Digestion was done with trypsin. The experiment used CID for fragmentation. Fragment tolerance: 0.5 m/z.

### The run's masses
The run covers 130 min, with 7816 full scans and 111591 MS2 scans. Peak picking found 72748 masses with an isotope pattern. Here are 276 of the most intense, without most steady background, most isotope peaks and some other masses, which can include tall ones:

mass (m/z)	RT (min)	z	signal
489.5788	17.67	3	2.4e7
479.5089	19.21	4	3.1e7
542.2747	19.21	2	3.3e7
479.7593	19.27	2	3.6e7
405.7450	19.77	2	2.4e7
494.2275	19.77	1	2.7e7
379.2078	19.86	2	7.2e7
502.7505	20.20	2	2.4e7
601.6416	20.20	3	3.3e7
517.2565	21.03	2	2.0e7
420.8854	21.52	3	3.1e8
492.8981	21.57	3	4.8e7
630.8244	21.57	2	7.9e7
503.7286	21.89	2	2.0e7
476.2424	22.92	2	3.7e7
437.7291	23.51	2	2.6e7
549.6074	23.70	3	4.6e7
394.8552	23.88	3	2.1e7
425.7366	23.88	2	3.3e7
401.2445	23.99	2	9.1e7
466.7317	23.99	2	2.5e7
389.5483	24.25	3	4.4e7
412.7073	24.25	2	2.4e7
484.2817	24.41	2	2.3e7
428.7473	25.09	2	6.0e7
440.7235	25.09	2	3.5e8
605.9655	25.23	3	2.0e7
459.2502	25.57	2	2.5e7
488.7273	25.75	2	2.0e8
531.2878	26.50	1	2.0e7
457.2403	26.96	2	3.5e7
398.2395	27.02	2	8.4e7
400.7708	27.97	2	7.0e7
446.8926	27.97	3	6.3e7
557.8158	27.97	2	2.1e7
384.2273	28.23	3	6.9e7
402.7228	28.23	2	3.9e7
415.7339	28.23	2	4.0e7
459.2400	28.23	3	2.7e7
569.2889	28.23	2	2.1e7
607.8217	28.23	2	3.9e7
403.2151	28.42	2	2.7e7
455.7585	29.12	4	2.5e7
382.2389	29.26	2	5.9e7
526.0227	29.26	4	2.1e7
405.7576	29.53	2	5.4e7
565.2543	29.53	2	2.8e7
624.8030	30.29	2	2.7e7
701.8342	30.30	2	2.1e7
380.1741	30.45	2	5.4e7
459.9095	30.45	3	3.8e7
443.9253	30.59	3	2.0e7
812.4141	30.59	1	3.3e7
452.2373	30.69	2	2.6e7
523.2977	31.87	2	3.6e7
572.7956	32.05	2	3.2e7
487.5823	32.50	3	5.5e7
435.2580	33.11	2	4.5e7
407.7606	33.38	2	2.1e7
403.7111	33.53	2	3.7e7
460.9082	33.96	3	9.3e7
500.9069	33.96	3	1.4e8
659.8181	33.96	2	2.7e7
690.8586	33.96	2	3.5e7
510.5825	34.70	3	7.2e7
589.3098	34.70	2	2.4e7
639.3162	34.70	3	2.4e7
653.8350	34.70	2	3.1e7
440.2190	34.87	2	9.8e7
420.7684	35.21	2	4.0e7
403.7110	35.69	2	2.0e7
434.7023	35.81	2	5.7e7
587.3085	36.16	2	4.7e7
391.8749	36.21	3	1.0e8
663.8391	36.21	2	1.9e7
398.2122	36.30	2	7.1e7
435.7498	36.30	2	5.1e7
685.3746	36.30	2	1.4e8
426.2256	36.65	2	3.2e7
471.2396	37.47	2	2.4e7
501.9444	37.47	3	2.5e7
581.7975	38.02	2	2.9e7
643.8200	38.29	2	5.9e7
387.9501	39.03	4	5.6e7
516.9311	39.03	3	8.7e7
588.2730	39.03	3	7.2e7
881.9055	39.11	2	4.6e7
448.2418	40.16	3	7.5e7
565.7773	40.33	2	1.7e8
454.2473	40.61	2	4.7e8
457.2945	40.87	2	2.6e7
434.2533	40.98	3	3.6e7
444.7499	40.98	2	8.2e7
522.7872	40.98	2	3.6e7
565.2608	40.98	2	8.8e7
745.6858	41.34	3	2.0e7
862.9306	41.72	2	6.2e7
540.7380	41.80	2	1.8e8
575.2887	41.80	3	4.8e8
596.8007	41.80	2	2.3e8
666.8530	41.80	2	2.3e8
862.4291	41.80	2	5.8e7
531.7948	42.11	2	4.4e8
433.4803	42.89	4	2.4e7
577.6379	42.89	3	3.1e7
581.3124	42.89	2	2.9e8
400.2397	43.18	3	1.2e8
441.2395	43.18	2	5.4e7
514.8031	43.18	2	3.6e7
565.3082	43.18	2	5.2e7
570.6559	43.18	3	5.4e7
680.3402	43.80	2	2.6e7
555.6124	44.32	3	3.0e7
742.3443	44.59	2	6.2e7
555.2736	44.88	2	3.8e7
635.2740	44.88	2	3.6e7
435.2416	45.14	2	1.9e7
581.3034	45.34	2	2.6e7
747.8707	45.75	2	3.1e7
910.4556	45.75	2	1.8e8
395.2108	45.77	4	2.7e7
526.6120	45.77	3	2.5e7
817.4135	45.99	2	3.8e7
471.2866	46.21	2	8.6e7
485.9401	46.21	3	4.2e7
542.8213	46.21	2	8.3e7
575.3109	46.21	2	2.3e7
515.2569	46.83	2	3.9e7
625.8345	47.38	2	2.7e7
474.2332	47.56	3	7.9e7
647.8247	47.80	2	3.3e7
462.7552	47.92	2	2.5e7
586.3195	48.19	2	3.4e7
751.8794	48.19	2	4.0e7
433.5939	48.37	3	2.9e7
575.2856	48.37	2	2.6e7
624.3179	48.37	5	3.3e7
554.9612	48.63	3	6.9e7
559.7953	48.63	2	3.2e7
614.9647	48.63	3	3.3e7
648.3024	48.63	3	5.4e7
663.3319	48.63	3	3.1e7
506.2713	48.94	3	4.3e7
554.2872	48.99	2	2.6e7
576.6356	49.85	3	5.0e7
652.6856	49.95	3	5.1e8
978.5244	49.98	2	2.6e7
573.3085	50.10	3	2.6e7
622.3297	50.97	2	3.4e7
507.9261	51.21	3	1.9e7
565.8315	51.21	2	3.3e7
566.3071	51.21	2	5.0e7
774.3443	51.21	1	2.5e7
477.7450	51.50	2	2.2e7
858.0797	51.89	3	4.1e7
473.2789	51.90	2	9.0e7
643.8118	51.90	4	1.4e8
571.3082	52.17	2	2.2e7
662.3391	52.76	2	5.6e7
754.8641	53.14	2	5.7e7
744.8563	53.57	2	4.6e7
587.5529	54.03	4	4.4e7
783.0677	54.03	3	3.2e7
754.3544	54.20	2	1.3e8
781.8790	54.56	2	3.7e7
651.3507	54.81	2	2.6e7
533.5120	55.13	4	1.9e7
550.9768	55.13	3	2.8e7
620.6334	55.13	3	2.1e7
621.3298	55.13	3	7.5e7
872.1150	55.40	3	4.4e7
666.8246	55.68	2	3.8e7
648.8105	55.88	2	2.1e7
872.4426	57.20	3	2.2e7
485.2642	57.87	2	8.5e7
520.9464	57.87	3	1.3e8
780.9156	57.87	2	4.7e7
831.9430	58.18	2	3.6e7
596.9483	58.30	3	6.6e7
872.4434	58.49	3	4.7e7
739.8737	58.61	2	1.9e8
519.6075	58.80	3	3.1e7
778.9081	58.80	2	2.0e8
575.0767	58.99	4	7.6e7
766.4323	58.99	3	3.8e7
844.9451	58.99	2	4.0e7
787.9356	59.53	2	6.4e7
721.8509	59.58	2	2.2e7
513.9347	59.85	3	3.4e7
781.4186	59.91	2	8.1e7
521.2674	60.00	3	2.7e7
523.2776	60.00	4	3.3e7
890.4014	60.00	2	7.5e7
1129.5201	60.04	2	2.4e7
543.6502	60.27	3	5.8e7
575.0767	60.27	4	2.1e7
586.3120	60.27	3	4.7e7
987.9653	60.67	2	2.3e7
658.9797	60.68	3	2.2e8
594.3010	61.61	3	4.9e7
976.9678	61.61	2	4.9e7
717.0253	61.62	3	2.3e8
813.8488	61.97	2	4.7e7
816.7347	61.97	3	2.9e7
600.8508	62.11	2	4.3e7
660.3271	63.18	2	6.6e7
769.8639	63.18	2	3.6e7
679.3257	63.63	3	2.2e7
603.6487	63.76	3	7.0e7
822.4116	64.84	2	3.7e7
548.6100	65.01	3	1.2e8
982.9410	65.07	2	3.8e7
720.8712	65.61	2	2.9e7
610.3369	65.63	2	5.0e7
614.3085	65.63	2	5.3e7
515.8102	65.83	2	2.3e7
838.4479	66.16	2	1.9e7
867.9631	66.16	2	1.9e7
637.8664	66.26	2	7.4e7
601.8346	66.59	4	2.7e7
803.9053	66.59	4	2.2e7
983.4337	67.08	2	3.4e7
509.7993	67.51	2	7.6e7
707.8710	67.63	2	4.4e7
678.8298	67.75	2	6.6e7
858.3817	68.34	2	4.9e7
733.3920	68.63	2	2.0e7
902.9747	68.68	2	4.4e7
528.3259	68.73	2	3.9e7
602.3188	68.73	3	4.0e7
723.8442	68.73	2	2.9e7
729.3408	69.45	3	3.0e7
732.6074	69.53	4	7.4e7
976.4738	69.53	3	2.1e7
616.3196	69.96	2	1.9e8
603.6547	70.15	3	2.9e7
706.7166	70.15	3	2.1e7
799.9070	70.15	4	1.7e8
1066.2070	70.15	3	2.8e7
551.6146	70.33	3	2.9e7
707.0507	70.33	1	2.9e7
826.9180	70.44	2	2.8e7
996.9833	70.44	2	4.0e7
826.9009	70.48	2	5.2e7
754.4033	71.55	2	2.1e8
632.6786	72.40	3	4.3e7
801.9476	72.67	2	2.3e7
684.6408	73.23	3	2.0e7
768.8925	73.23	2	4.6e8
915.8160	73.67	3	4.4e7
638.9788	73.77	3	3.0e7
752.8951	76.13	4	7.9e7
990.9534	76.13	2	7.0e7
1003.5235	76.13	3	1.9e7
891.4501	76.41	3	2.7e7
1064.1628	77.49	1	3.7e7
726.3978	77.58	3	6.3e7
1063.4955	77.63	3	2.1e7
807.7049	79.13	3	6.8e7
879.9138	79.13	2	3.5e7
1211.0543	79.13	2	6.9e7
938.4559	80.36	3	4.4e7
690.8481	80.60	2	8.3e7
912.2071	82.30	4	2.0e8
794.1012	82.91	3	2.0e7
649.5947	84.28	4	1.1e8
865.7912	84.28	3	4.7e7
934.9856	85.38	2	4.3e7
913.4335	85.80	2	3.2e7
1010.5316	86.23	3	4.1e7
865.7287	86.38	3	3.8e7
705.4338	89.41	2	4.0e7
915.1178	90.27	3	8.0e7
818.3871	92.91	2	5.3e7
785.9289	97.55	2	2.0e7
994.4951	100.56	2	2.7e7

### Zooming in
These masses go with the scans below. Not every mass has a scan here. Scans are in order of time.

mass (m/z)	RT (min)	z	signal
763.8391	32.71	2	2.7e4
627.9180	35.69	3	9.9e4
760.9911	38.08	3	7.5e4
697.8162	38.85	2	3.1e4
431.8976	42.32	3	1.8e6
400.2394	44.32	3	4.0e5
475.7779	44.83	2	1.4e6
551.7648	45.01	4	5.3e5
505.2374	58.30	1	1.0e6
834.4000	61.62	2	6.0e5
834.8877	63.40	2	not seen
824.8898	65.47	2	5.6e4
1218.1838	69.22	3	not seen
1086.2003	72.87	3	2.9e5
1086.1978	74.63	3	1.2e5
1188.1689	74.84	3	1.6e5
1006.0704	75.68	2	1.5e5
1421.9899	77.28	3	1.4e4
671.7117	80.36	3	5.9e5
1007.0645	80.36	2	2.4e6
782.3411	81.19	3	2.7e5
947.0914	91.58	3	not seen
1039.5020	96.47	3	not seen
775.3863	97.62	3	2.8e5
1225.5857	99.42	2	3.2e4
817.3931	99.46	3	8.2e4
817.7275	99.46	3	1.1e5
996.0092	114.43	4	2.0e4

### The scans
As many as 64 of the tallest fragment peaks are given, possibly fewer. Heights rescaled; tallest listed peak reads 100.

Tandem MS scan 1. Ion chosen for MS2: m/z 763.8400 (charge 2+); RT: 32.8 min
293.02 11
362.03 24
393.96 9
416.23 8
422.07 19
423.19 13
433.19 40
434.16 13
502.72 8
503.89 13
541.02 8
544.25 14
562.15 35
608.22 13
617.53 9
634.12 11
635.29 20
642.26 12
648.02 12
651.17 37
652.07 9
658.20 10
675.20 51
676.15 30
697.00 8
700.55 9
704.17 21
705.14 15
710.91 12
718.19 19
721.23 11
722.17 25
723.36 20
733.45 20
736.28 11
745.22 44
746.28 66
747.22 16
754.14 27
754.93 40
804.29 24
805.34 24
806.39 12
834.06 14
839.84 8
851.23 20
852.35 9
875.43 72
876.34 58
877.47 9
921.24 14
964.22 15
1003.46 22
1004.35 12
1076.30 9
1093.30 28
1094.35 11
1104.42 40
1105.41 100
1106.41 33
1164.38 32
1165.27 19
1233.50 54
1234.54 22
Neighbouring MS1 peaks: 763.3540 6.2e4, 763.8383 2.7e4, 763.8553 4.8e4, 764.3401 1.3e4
Annotation:
362.03  y3
433.19  y4
562.15  y5
675.20  y6
804.29  y7
875.43  y8
1003.46  y9
1104.42  y10
1233.50  y11
293.02  b2
422.07  b3
651.17  b5
722.17  b6
851.23  b7
964.22  b8
1093.30  b9
1164.38  b10
658.20  y6-NH3
634.12  b5-NH3
704.17  b6-H2O
1076.30  b9-NH3
393.96  a3
754.14  prec-H2O^2+
434.16  y4 M+1
652.07  b5 M+1
852.35  b7 M+1
1004.35  y9 M+1
1094.35  b9 M+1
1165.27  b10 M+1
1234.54  y11 M+1
Ranking:
1. YEETQAELEASQK picked at isotope +1 (tentative, 55%)
2. YEETQ[+0.9840]AELEASQK (speculative, 30%)
A deamidated peptide is hard to tell from a heavier isotope of the unmodified one.

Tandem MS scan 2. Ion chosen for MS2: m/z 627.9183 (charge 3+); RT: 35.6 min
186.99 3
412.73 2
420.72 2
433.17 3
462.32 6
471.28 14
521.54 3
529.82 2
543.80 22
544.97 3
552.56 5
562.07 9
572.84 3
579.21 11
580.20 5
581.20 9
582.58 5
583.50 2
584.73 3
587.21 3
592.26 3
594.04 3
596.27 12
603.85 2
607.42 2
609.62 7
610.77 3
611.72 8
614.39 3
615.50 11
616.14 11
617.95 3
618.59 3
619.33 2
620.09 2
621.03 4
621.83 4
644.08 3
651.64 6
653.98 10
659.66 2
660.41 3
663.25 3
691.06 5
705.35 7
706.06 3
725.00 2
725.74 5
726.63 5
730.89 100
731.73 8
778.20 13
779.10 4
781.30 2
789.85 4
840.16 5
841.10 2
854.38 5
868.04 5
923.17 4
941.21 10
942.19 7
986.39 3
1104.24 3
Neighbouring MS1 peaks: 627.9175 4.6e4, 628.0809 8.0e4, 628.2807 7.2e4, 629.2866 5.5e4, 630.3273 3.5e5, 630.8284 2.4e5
Annotation:
433.17  y3
562.07  y4
691.06  y5
778.20  y6
521.54  y8^2+
653.98  b5
840.16  b6
1104.24  b8
552.56  b8^2+
596.27  b9^2+
543.80  b8-H2O^2+
471.28  y7^2+ or b7^2+
941.21  y7 or b7
779.10  y6 M+1
841.10  b6 M+1
Ranking:
1. HEEEEWTYSEEEER (firm, 99%)

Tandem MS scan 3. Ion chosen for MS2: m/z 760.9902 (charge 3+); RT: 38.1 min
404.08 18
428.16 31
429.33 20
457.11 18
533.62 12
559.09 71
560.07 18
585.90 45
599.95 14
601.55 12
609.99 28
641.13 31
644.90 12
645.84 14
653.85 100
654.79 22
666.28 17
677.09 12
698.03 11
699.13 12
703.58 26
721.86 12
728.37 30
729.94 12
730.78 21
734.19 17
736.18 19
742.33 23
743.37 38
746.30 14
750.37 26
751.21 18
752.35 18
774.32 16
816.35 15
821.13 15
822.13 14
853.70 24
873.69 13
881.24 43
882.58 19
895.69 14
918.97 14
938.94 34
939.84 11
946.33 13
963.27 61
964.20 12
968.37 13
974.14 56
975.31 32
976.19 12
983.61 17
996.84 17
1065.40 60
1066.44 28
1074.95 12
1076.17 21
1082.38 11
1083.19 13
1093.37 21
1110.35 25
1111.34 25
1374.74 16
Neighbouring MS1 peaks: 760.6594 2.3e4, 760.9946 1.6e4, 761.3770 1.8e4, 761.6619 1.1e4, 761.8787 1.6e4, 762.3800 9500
Annotation:
404.08  y4
734.19  y7
1110.35  y10
653.85  y12^2+
895.69  y16^2+
946.33  y17^2+
974.14  y18^2+
666.28  b12^2+
730.78  b13^2+
774.32  b14^2+
996.84  b18^2+
721.86  b13-H2O^2+
Ranking:
1. GYIGTHC[+57.0215]GQ[+0.9840]PVC[+57.0215]ESGC[+57.0215]LN[+0.9840]GGR (tentative, 55%)
2. GYIGTHC[+57.0215]GQPVC[+57.0215]ESGC[+57.0215]LN[+0.9840]GGR picked at isotope +1 (speculative, 25%)
A deamidated peptide is hard to tell from a heavier isotope of the unmodified one.

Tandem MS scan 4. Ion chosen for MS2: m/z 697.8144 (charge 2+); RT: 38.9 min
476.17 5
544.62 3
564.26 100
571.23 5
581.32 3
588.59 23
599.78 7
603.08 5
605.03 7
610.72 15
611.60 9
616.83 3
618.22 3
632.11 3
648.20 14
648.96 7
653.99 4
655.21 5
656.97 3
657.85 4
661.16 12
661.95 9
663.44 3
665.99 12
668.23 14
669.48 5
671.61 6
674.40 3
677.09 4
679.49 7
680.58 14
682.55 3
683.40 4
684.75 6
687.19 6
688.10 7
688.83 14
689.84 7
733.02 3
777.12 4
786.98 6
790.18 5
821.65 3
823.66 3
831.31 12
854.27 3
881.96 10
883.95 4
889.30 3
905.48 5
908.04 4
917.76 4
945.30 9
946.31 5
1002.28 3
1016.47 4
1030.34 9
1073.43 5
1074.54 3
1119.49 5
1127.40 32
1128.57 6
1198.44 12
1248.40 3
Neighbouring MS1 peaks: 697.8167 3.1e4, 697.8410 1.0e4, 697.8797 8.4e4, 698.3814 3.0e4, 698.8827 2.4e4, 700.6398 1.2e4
Annotation:
581.32  y5
668.23  y6
831.31  y7
945.30  y8
1016.47  y9
1073.43  y10
610.72  y11^2+
564.26  b6
1248.40  b12
476.17  y4-H2O
688.83  prec-H2O^2+
946.31  y8 M+1
1074.54  y10 M+1
Ranking:
1. SSM[+15.9949]GANYSSYLAK (firm, 99%)

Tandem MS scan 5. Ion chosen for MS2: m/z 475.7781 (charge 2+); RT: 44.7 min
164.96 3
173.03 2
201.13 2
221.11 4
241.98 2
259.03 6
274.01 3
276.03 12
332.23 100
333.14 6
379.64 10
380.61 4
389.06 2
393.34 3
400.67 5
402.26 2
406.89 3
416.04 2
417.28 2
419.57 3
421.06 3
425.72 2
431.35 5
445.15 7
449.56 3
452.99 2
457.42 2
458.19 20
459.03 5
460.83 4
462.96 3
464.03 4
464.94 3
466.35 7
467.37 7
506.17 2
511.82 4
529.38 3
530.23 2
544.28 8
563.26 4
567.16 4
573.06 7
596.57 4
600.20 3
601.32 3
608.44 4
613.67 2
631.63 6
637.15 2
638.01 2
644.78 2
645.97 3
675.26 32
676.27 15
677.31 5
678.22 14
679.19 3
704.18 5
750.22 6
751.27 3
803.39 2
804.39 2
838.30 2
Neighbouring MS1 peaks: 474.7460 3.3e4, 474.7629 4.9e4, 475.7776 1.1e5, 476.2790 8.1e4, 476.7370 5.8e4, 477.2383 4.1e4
Annotation:
445.15  y4
544.28  y5
675.26  y6
803.39  y7
276.03  b2
506.17  b4
563.26  b5
676.27  b6
804.39  b7
259.03  b2-NH3
389.06  b3-H2O
677.31  b6 M+1
Ranking:
1. FQMVGLKK (firm, 99%)

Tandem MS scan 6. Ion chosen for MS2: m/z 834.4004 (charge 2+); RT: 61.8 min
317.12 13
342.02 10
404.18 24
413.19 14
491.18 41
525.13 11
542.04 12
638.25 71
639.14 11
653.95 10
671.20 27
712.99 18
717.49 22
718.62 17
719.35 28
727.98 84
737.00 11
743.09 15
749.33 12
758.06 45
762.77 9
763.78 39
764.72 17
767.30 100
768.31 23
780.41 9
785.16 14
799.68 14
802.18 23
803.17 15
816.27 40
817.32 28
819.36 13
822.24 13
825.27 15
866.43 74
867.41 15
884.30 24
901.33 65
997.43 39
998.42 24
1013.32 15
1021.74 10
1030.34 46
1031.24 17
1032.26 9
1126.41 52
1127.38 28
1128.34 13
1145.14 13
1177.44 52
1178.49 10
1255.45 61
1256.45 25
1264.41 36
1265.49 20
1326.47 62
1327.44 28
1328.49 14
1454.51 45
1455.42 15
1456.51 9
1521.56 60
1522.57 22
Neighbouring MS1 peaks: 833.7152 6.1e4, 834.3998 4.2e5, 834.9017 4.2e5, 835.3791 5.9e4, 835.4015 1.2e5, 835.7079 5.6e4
Annotation:
317.12  y3
404.18  y4
491.18  y5
638.25  y6
767.30  y7
866.43  y8
997.43  y9
1126.41  y10
1255.45  y11
1326.47  y12
1454.51  y13
727.98  y13^2+
342.02  b3
413.19  b4
542.04  b5
671.20  b6
802.18  b7
901.33  b8
1030.34  b9
1177.44  b10
1264.41  b11
1521.56  b14
749.33  y7-H2O
525.13  b5-NH3
785.16  b7-NH3
884.30  b8-NH3
1013.32  b9-NH3
825.27  prec-H2O^2+
639.14  y6 M+1
768.31  y7 M+1
803.17  b7 M+1
867.41  y8 M+1
998.42  y9 M+1
1031.24  b9 M+1
1127.38  y10 M+1
1178.49  b10 M+1
1256.45  y11 M+1
1265.49  b11 M+1
1327.44  y12 M+1
1455.42  y13 M+1
1522.57  b14 M+1
Ranking:
1. NVQAEEMVEFSSGLK (firm, 99%)

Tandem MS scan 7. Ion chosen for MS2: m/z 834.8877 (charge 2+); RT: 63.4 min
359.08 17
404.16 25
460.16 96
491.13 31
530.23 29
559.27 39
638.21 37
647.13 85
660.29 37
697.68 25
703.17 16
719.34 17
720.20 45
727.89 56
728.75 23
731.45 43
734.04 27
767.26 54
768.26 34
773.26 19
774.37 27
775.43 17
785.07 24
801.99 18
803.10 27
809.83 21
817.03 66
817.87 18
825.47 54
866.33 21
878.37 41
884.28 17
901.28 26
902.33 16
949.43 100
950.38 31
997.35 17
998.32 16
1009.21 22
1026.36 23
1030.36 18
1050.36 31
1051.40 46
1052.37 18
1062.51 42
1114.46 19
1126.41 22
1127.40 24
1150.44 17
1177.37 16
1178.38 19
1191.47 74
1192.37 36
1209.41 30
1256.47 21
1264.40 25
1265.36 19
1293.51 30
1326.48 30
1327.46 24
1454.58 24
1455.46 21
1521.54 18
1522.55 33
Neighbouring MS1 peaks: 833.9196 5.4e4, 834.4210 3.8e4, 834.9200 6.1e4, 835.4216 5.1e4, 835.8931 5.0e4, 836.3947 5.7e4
Relative to scan 6, the neutral mass is about 0.97 Da heavier. Recurring here: that scan's y6, y7, y8, y9, y10, y12, y13 and y13^2+.
Annotation:
404.16  y4
491.13  y5
638.21  y6
767.26  y7
866.33  y8
997.35  y9
1126.41  y10
1326.48  y12
1454.58  y13
727.89  y13^2+
803.10  b7
1178.38  b10
1522.55  b14
884.28  b8-H2O
825.47  prec-H2O^2+
768.26  y7 M+1
1327.46  y12 M+1
1455.46  y13 M+1
Ranking:
1. N[+0.9840]VQAEEMVEFSSGLK (fair, 65%)
2. NVQAEEMVEFSSGLK picked at isotope +1 (speculative, 15%)
3. NVQ[+0.9840]AEEMVEFSSGLK (speculative, 5%)

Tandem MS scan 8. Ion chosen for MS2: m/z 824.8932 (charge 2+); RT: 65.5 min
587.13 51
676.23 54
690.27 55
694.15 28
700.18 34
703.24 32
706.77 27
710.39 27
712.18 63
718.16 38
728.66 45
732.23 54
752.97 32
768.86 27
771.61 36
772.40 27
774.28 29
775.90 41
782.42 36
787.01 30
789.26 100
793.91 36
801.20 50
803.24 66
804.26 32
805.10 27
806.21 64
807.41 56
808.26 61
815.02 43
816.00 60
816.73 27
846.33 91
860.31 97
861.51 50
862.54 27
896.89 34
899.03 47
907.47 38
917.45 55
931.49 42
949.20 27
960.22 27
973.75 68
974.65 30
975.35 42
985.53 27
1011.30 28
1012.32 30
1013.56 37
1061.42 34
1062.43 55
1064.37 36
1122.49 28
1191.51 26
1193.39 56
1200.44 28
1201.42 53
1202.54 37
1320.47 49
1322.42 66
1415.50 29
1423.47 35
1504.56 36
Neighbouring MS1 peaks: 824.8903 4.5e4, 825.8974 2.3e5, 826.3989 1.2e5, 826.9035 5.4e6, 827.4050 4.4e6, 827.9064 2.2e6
Annotation:
676.23  y6
860.31  y8
931.49  y9
1062.43  y10
1191.51  y11
1320.47  y12
587.13  b5
718.16  b6
700.18  b6-H2O
1200.44  b11-NH3
789.26  y7 or b7
816.00  prec-H2O^2+
861.51  y8 M+1
Ranking:
1. NLTEEMAALDESVAR (firm, 99%)

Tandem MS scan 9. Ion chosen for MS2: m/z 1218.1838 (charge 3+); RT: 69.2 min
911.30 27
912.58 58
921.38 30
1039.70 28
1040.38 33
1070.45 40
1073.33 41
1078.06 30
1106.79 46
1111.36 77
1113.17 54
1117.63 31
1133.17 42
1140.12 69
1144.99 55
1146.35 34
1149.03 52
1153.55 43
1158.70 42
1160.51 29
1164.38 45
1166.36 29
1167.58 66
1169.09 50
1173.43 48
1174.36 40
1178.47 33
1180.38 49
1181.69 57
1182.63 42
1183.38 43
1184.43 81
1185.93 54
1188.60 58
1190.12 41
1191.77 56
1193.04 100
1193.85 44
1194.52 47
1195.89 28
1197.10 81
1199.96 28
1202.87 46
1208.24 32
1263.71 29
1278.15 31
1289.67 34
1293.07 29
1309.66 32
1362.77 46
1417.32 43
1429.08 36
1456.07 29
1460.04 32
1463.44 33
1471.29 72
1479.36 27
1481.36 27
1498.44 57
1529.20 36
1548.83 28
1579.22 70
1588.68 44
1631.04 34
Annotation:
911.30  y8
1039.70  y9
1078.06  y20^2+
1309.66  y24^2+
1166.36  b22-H2O^2+
Ranking:
1. YEGTWNNGLQDGYGTETYADGGTYQGQFTN[+0.9840]GMR (speculative, 35%)
2. YEGTWNNGLQDGYGTETYADGGTYQGQ[+0.9840]FTNGMR (speculative, 10%)
Same sequence; the site is what is uncertain.

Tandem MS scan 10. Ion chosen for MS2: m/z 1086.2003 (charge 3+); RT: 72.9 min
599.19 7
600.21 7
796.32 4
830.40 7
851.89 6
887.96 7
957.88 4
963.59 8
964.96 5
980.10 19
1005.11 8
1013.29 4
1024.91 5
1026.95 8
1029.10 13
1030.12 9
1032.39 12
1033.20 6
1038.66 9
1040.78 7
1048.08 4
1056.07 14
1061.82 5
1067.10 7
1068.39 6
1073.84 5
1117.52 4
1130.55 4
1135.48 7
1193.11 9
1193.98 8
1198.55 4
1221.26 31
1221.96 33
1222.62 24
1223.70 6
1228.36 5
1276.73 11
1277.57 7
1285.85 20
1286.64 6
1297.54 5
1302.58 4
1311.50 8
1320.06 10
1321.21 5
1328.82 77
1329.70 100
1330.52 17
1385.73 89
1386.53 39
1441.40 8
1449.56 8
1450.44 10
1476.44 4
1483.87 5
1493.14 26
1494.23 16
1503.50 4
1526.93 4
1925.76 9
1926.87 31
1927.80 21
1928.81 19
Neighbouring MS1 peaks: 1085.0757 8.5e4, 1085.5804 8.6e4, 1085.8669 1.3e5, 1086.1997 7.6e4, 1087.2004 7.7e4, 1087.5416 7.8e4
Annotation:
1503.50  y13
830.40  y15^2+
887.96  y16^2+
980.10  y18^2+
1135.48  y21^2+
1193.11  y22^2+
1221.96  y23^2+
1285.85  y24^2+
1328.82  y25^2+
1385.73  y26^2+
1449.56  y27^2+
1493.14  y28^2+
1038.66  y29^3+
599.19  b6
1198.55  b12
1297.54  b13
1276.73  y24-H2O^2+
1320.06  y25-H2O^2+
796.32  b8-H2O
Ranking:
1. AAQSQLSQGDLVVAIDGVN[+0.9840]TDTMTHLEAQNK picked at isotope +1 (good, 90%)

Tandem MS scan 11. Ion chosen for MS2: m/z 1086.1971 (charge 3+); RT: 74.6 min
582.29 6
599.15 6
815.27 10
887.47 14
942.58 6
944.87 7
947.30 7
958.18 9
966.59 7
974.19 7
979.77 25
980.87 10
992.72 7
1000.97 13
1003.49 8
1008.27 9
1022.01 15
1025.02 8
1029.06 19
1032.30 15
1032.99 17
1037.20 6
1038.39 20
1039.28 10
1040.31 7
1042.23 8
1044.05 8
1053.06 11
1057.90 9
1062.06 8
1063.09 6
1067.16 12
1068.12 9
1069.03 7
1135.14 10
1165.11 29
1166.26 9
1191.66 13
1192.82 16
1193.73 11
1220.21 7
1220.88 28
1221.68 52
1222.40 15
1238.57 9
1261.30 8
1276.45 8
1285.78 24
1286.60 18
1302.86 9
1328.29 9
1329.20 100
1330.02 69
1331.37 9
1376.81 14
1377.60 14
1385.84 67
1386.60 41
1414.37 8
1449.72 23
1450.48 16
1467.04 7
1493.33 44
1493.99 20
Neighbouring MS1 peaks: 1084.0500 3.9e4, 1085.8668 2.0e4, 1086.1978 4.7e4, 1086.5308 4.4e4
Annotation:
887.47  y16^2+
979.77  y18^2+
1029.06  y19^2+
1135.14  y21^2+
1192.82  y22^2+
1285.78  y24^2+
1329.20  y25^2+
1385.84  y26^2+
1449.72  y27^2+
1493.33  y28^2+
599.15  b6
815.27  b8
582.29  b6-NH3
Ranking:
1. AAQSQLSQ[+0.9840]GDLVVAIDGVNTDTMTHLEAQNK picked at isotope +1 (fair, 70%)
2. AAQSQLSQGDLVVAIDGVN[+0.9840]TDTMTHLEAQNK picked at isotope +1 (speculative, 20%)

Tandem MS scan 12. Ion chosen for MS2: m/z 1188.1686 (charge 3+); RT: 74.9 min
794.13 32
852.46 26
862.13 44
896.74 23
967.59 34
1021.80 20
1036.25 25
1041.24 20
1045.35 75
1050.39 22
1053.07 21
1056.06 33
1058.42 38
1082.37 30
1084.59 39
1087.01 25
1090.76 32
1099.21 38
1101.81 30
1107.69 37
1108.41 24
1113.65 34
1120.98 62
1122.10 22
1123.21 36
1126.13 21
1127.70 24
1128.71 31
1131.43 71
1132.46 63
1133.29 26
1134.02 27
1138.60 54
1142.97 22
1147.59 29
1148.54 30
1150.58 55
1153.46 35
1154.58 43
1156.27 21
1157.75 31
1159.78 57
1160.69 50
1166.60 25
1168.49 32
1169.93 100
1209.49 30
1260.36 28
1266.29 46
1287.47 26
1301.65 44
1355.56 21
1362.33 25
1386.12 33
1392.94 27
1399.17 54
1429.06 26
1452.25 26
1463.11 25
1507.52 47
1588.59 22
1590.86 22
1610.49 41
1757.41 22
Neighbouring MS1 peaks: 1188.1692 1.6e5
Annotation:
1153.46  y10
852.46  y16^2+
967.59  y18^2+
1045.35  y20^2+
1362.33  y26^2+
1463.11  y28^2+
1126.13  b21^2+
1154.58  b22^2+
Ranking:
1. YEGTWSN[+0.9840]GLQDGYGVETYGDGGTYQGQWAGGMR picked at isotope +1 (speculative, 25%)

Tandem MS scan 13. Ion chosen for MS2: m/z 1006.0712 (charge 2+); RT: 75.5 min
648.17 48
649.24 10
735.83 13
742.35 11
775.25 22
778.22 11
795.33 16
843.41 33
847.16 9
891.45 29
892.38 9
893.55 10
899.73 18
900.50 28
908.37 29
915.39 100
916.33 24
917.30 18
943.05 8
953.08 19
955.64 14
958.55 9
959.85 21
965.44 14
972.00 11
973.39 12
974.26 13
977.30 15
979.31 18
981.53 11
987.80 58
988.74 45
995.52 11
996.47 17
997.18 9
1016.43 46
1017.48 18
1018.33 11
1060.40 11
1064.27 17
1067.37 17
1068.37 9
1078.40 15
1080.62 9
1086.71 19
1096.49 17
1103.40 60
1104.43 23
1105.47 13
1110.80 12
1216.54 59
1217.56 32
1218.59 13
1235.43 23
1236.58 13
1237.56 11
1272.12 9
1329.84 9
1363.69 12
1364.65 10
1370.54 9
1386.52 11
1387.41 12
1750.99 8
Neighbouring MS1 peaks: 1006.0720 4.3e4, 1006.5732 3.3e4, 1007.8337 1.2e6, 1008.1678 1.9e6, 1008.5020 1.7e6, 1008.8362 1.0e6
Annotation:
648.17  y5
915.39  y8
1016.43  y9
1103.40  y10
1216.54  y11
1386.52  y13
843.41  y16^2+
795.33  b8
908.37  b9
995.52  b10
1096.49  b11
1363.69  b14
778.22  b8-NH3
1078.40  b11-H2O
997.18  prec-H2O^2+
649.24  y5 M+1
916.33  y8 M+1
1017.48  y9 M+1
1104.43  y10 M+1
1217.56  y11 M+1
1364.65  b14 M+1
1387.41  y13 M+1
Ranking:
1. LVIGQNGILSTPAVSC[+57.0215]IIR (firm, 99%)

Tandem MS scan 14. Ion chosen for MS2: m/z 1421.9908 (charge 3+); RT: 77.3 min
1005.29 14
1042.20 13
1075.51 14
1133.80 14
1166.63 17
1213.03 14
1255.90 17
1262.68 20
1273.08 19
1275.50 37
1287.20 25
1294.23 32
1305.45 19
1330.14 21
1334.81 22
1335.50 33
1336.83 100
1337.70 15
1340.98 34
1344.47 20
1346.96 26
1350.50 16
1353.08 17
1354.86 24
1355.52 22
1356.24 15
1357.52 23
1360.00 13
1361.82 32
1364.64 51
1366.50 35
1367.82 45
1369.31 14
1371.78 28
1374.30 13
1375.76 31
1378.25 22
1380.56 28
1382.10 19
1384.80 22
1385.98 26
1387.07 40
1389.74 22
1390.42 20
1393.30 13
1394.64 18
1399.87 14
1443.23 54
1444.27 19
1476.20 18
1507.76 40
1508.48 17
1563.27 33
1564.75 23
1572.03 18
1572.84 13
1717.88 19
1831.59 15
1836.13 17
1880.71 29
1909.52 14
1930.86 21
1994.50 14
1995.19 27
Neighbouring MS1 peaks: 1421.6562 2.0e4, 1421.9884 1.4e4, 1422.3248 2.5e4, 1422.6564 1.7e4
Annotation: -
Ranking: unassigned

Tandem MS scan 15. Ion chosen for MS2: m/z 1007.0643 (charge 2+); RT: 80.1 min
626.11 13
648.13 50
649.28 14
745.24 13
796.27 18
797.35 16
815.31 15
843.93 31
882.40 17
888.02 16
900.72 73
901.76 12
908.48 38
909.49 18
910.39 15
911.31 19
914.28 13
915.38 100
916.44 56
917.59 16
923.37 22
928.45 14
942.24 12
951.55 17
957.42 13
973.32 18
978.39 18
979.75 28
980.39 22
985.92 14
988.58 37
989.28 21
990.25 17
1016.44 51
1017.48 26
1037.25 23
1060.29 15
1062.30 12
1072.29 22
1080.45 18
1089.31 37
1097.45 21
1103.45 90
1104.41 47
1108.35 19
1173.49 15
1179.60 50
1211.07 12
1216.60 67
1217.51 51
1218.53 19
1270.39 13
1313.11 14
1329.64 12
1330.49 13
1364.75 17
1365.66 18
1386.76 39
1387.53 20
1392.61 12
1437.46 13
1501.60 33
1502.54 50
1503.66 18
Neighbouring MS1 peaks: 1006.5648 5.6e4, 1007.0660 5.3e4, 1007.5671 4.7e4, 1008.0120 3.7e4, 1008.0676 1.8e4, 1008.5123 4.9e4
Annotation:
648.13  y5
915.38  y8
1016.44  y9
1103.45  y10
1216.60  y11
1329.64  y12
1386.76  y13
1501.60  y14
815.31  y15^2+
843.93  y16^2+
900.72  y17^2+
626.11  b6
796.27  b8
1097.45  b11
1364.75  b14
978.39  b10-H2O
1080.45  b11-NH3
649.28  y5 M+1
916.44  y8 M+1
1017.48  y9 M+1
1104.41  y10 M+1
1217.51  y11 M+1
1365.66  b14 M+1
Ranking:
1. LVIGQN[+0.9840]GILSTPAVSC[+57.0215]IIR picked at isotope +1 (good, 90%)

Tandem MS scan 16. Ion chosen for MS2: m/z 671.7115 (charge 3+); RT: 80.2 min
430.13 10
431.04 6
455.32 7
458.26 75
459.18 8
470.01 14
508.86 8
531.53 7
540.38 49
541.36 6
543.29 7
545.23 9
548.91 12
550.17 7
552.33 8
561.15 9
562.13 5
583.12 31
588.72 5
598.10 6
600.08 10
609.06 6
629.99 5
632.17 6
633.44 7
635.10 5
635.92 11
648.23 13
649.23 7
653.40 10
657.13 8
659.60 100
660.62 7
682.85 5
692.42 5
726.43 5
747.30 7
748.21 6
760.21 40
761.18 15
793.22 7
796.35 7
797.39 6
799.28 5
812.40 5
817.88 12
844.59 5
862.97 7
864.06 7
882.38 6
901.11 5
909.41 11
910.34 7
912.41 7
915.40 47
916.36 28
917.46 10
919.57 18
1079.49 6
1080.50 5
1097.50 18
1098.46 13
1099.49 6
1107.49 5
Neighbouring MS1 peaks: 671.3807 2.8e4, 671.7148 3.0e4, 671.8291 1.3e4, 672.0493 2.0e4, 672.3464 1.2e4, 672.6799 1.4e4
Annotation:
561.15  y4
648.23  y5
747.30  y6
915.40  y8
458.26  y8^2+
508.86  y9^2+
552.33  y10^2+
796.35  b8
909.41  b9
1097.50  b11
682.85  b14^2+
919.57  b18^2+
1079.49  b11-H2O
540.38  b11-H2O^2+
649.23  y5 M+1
910.34  b9 M+1
916.36  y8 M+1
1098.46  b11 M+1
Ranking:
1. LVIGQN[+0.9840]GILSTPAVSC[+57.0215]IIR picked at isotope +1 (good, 85%)

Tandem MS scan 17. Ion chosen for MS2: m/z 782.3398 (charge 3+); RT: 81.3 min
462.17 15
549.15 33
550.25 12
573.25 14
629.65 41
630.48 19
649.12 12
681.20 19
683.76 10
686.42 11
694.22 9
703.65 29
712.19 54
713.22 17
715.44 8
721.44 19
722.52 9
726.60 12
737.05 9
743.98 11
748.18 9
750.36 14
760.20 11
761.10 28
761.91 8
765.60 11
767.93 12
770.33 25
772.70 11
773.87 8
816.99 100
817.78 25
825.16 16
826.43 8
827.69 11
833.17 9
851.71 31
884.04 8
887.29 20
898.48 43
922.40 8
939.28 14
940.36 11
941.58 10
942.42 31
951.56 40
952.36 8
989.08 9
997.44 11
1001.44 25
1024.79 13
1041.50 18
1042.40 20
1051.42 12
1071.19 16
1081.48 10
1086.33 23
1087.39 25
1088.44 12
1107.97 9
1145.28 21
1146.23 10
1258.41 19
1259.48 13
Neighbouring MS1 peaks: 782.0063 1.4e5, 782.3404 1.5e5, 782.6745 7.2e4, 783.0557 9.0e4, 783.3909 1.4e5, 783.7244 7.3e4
Annotation:
462.17  y4
549.15  y5
712.19  y6
825.16  y7
939.28  y8
1086.33  y9
681.20  b5
1145.28  b9
573.25  b9^2+
1258.41  b10
629.65  b10^2+
703.65  b11^2+
760.20  b12^2+
816.99  b13^2+
898.48  b14^2+
997.44  b16-H2O^2+
694.22  y6-H2O or b11-H2O^2+
550.25  y5 M+1
713.22  y6 M+1
1146.23  b9 M+1
1259.48  b10 M+1
Ranking:
1. C[+57.0215]NENYTTDFIFNLYSEEGK picked at isotope +1 (good, 90%)

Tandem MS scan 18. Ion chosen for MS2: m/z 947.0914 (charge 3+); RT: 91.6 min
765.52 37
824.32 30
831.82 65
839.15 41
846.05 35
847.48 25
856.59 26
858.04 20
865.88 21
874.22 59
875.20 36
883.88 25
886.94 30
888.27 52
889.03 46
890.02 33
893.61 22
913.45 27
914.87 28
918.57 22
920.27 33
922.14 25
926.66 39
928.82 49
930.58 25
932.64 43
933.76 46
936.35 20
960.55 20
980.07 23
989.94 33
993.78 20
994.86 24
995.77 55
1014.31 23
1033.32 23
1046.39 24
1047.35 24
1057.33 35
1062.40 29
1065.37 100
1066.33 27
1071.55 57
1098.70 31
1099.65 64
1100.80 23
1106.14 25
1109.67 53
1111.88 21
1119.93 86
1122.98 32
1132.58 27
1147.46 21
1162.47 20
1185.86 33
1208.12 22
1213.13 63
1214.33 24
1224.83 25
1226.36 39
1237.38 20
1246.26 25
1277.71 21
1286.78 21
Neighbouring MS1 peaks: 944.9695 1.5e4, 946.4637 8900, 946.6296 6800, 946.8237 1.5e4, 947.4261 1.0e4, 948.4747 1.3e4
Annotation:
932.64  y8
1057.33  y19^2+
1099.65  b11
989.94  b19^2+
1100.80  b11 M+1
Ranking:
1. QEPLGSDSEGVNCLAYDEAIMAQQDR (tentative, 45%)

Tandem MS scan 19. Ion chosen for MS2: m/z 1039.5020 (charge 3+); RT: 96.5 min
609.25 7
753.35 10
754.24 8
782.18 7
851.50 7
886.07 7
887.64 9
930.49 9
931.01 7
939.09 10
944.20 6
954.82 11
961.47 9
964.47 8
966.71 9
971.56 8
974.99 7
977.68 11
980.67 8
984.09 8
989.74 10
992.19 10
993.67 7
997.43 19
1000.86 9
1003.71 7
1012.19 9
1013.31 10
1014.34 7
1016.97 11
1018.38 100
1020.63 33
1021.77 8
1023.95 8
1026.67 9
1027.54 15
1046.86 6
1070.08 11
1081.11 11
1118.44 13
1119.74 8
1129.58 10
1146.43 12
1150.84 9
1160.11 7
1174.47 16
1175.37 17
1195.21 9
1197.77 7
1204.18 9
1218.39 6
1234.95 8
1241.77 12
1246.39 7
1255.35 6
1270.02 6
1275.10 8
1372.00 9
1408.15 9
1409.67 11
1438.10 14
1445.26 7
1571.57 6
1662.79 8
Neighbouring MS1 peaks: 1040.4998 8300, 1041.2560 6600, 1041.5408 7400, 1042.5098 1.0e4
Annotation: -
Ranking: unidentified

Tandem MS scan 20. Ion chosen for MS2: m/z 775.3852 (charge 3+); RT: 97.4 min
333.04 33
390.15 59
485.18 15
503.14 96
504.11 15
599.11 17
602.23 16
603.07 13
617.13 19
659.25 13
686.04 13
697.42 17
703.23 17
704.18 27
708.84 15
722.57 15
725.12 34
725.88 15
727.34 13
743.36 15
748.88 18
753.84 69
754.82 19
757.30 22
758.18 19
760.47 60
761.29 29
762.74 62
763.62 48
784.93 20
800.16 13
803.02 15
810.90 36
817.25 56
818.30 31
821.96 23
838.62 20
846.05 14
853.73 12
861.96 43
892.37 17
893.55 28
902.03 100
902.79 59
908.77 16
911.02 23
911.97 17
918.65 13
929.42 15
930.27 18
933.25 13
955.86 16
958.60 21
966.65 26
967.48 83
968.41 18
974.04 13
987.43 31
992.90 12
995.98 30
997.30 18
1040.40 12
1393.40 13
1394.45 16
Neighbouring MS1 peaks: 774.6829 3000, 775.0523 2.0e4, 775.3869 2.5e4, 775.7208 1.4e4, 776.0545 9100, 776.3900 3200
Annotation:
333.04  y3
390.15  y4
503.14  y5
602.23  y6
703.23  y7
760.47  y8
817.25  y9
853.73  y17^2+
918.65  y18^2+
617.13  b5
704.18  b6
1393.40  b12
697.42  b12^2+
753.84  b13^2+
911.02  b17^2+
967.48  b18^2+
995.98  b19^2+
485.18  y5-H2O
599.11  b5-H2O
902.03  b17-H2O^2+
958.60  b18-H2O^2+
810.90  b15^2+ or y16^2+
504.11  y5 M+1
761.29  y8 M+1
818.30  y9 M+1
Ranking:
1. EATWESVSMMLQLGGTVIGSAR picked at isotope +1 (good, 90%)

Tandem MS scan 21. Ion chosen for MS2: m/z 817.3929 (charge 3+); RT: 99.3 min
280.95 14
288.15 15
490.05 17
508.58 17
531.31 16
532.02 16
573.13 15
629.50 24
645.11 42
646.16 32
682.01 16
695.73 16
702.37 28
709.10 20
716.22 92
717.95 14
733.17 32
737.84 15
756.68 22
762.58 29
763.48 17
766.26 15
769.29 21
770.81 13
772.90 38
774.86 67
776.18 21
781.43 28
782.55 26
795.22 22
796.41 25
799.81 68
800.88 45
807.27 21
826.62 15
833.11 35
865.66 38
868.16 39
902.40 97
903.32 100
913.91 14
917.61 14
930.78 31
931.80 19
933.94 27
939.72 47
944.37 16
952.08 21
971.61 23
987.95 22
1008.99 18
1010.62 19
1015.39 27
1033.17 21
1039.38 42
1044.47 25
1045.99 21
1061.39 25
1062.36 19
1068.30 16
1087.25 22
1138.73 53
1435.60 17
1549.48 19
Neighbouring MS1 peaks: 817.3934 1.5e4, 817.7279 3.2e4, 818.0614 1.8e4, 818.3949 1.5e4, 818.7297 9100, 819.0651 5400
Annotation:
288.15  y2
531.31  y4
645.11  y5
716.22  y6
902.40  y7
1015.39  y8
629.50  y10^2+
695.73  y11^2+
865.66  y14^2+
939.72  y15^2+
573.13  b5
833.11  b7
1061.39  b9
1435.60  b12
774.86  b13^2+
868.16  b14^2+
903.32  b15^2+
1138.73  b19^2+
944.37  b8-H2O
1008.99  b17-H2O^2+
1062.36  b9 M+1
Ranking:
1. EVQSEFIEVMNEIWANDQIR (firm, 99%)

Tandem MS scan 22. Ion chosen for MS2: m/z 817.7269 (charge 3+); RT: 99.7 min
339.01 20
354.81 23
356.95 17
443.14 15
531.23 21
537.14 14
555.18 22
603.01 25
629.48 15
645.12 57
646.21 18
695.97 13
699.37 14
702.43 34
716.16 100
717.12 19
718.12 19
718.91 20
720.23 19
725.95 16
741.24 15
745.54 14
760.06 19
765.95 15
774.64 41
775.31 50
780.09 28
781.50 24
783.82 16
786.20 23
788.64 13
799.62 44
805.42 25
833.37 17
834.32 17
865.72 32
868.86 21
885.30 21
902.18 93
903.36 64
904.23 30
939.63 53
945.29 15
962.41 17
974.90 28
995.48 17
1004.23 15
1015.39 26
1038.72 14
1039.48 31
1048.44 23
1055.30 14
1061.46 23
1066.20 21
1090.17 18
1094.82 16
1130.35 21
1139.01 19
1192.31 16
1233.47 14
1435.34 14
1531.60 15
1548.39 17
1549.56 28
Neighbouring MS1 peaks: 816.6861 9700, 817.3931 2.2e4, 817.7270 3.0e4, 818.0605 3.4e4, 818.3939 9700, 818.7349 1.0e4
Annotation:
531.23  y4
645.12  y5
716.16  y6
902.18  y7
1015.39  y8
865.72  y14^2+
939.63  y15^2+
1004.23  y16^2+
356.95  b3
720.23  b6
833.37  b7
962.41  b8
1061.46  b9
1192.31  b10
1435.34  b12
1548.39  b13
775.31  b13^2+
885.30  y7-NH3
339.01  b3-H2O
555.18  b5-H2O
945.29  b8-NH3
765.95  b13-H2O^2+
646.21  y5 M+1
717.12  y6 M+1
Ranking:
1. EVQSEFIEVMNEIWANDQIR picked at isotope +1 (good, 85%)

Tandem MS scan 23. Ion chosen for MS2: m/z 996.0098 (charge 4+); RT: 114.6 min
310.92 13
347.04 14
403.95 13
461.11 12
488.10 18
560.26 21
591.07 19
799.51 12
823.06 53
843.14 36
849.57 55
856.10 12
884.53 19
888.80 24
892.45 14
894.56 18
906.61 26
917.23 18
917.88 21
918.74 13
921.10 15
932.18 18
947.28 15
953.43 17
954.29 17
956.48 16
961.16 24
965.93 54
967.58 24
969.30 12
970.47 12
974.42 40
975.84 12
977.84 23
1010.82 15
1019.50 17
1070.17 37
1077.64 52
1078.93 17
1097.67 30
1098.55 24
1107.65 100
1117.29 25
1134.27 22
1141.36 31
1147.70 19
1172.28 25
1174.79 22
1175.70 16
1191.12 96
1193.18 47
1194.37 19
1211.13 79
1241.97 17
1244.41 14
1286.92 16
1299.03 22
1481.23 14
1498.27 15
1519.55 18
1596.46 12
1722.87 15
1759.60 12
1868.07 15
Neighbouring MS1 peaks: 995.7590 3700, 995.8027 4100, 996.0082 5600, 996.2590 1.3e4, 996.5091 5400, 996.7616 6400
Annotation:
347.04  y3
403.95  y4
461.11  y5
560.26  y6
884.53  y17^2+
1077.64  y21^2+
1134.27  y22^2+
1241.97  y24^2+
1211.13  b22-H2O^2+
Ranking:
1. VFQSNANYAENFIQSIVSTVEPALRQEATLVVGGDGR picked at isotope +1 (fair, 65%)
2. VFQSNANYAENFIQ[+0.9840]SIVSTVEPALRQEATLVVGGDGR (speculative, 10%)
A deamidated peptide is hard to tell from a heavier isotope of the unmodified one.

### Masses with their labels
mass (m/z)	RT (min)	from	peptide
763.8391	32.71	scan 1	YEETQAELEASQK picked at isotope +1 (uncertain)
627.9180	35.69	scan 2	HEEEEWTYSEEEER
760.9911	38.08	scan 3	GYIGTHC[+57.0215]GQ[+0.9840]PVC[+57.0215]ESGC[+57.0215]LN[+0.9840]GGR (uncertain)
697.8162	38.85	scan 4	SSM[+15.9949]GANYSSYLAK
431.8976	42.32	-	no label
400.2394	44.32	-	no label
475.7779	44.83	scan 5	FQMVGLKK
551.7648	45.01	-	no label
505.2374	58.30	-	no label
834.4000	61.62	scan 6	NVQAEEMVEFSSGLK
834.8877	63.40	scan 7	N[+0.9840]VQAEEMVEFSSGLK (modification uncertain)
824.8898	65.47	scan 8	NLTEEMAALDESVAR
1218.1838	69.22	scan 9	YEGTWNNGLQDGYGTETYADGGTYQGQFTN[+0.9840]GMR (only a guess)
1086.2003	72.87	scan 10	AAQSQLSQGDLVVAIDGVN[+0.9840]TDTMTHLEAQNK picked at isotope +1
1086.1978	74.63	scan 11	AAQSQLSQ[+0.9840]GDLVVAIDGVNTDTMTHLEAQNK picked at isotope +1 (uncertain)
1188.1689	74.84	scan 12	YEGTWSN[+0.9840]GLQDGYGVETYGDGGTYQGQWAGGMR picked at isotope +1 (only a guess)
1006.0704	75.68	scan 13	LVIGQNGILSTPAVSC[+57.0215]IIR
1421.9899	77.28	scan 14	no label
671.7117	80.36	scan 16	LVIGQN[+0.9840]GILSTPAVSC[+57.0215]IIR picked at isotope +1
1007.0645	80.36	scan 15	LVIGQN[+0.9840]GILSTPAVSC[+57.0215]IIR picked at isotope +1
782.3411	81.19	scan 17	C[+57.0215]NENYTTDFIFNLYSEEGK picked at isotope +1
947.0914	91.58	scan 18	QEPLGSDSEGVNCLAYDEAIMAQQDR (only a guess)
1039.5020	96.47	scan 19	no label
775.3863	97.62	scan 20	EATWESVSMMLQLGGTVIGSAR picked at isotope +1
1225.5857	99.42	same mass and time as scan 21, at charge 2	EVQSEFIEVMNEIWANDQIR
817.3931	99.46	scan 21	EVQSEFIEVMNEIWANDQIR
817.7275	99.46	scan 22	EVQSEFIEVMNEIWANDQIR picked at isotope +1
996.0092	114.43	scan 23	VFQSNANYAENFIQSIVSTVEPALRQEATLVVGGDGR picked at isotope +1 (uncertain)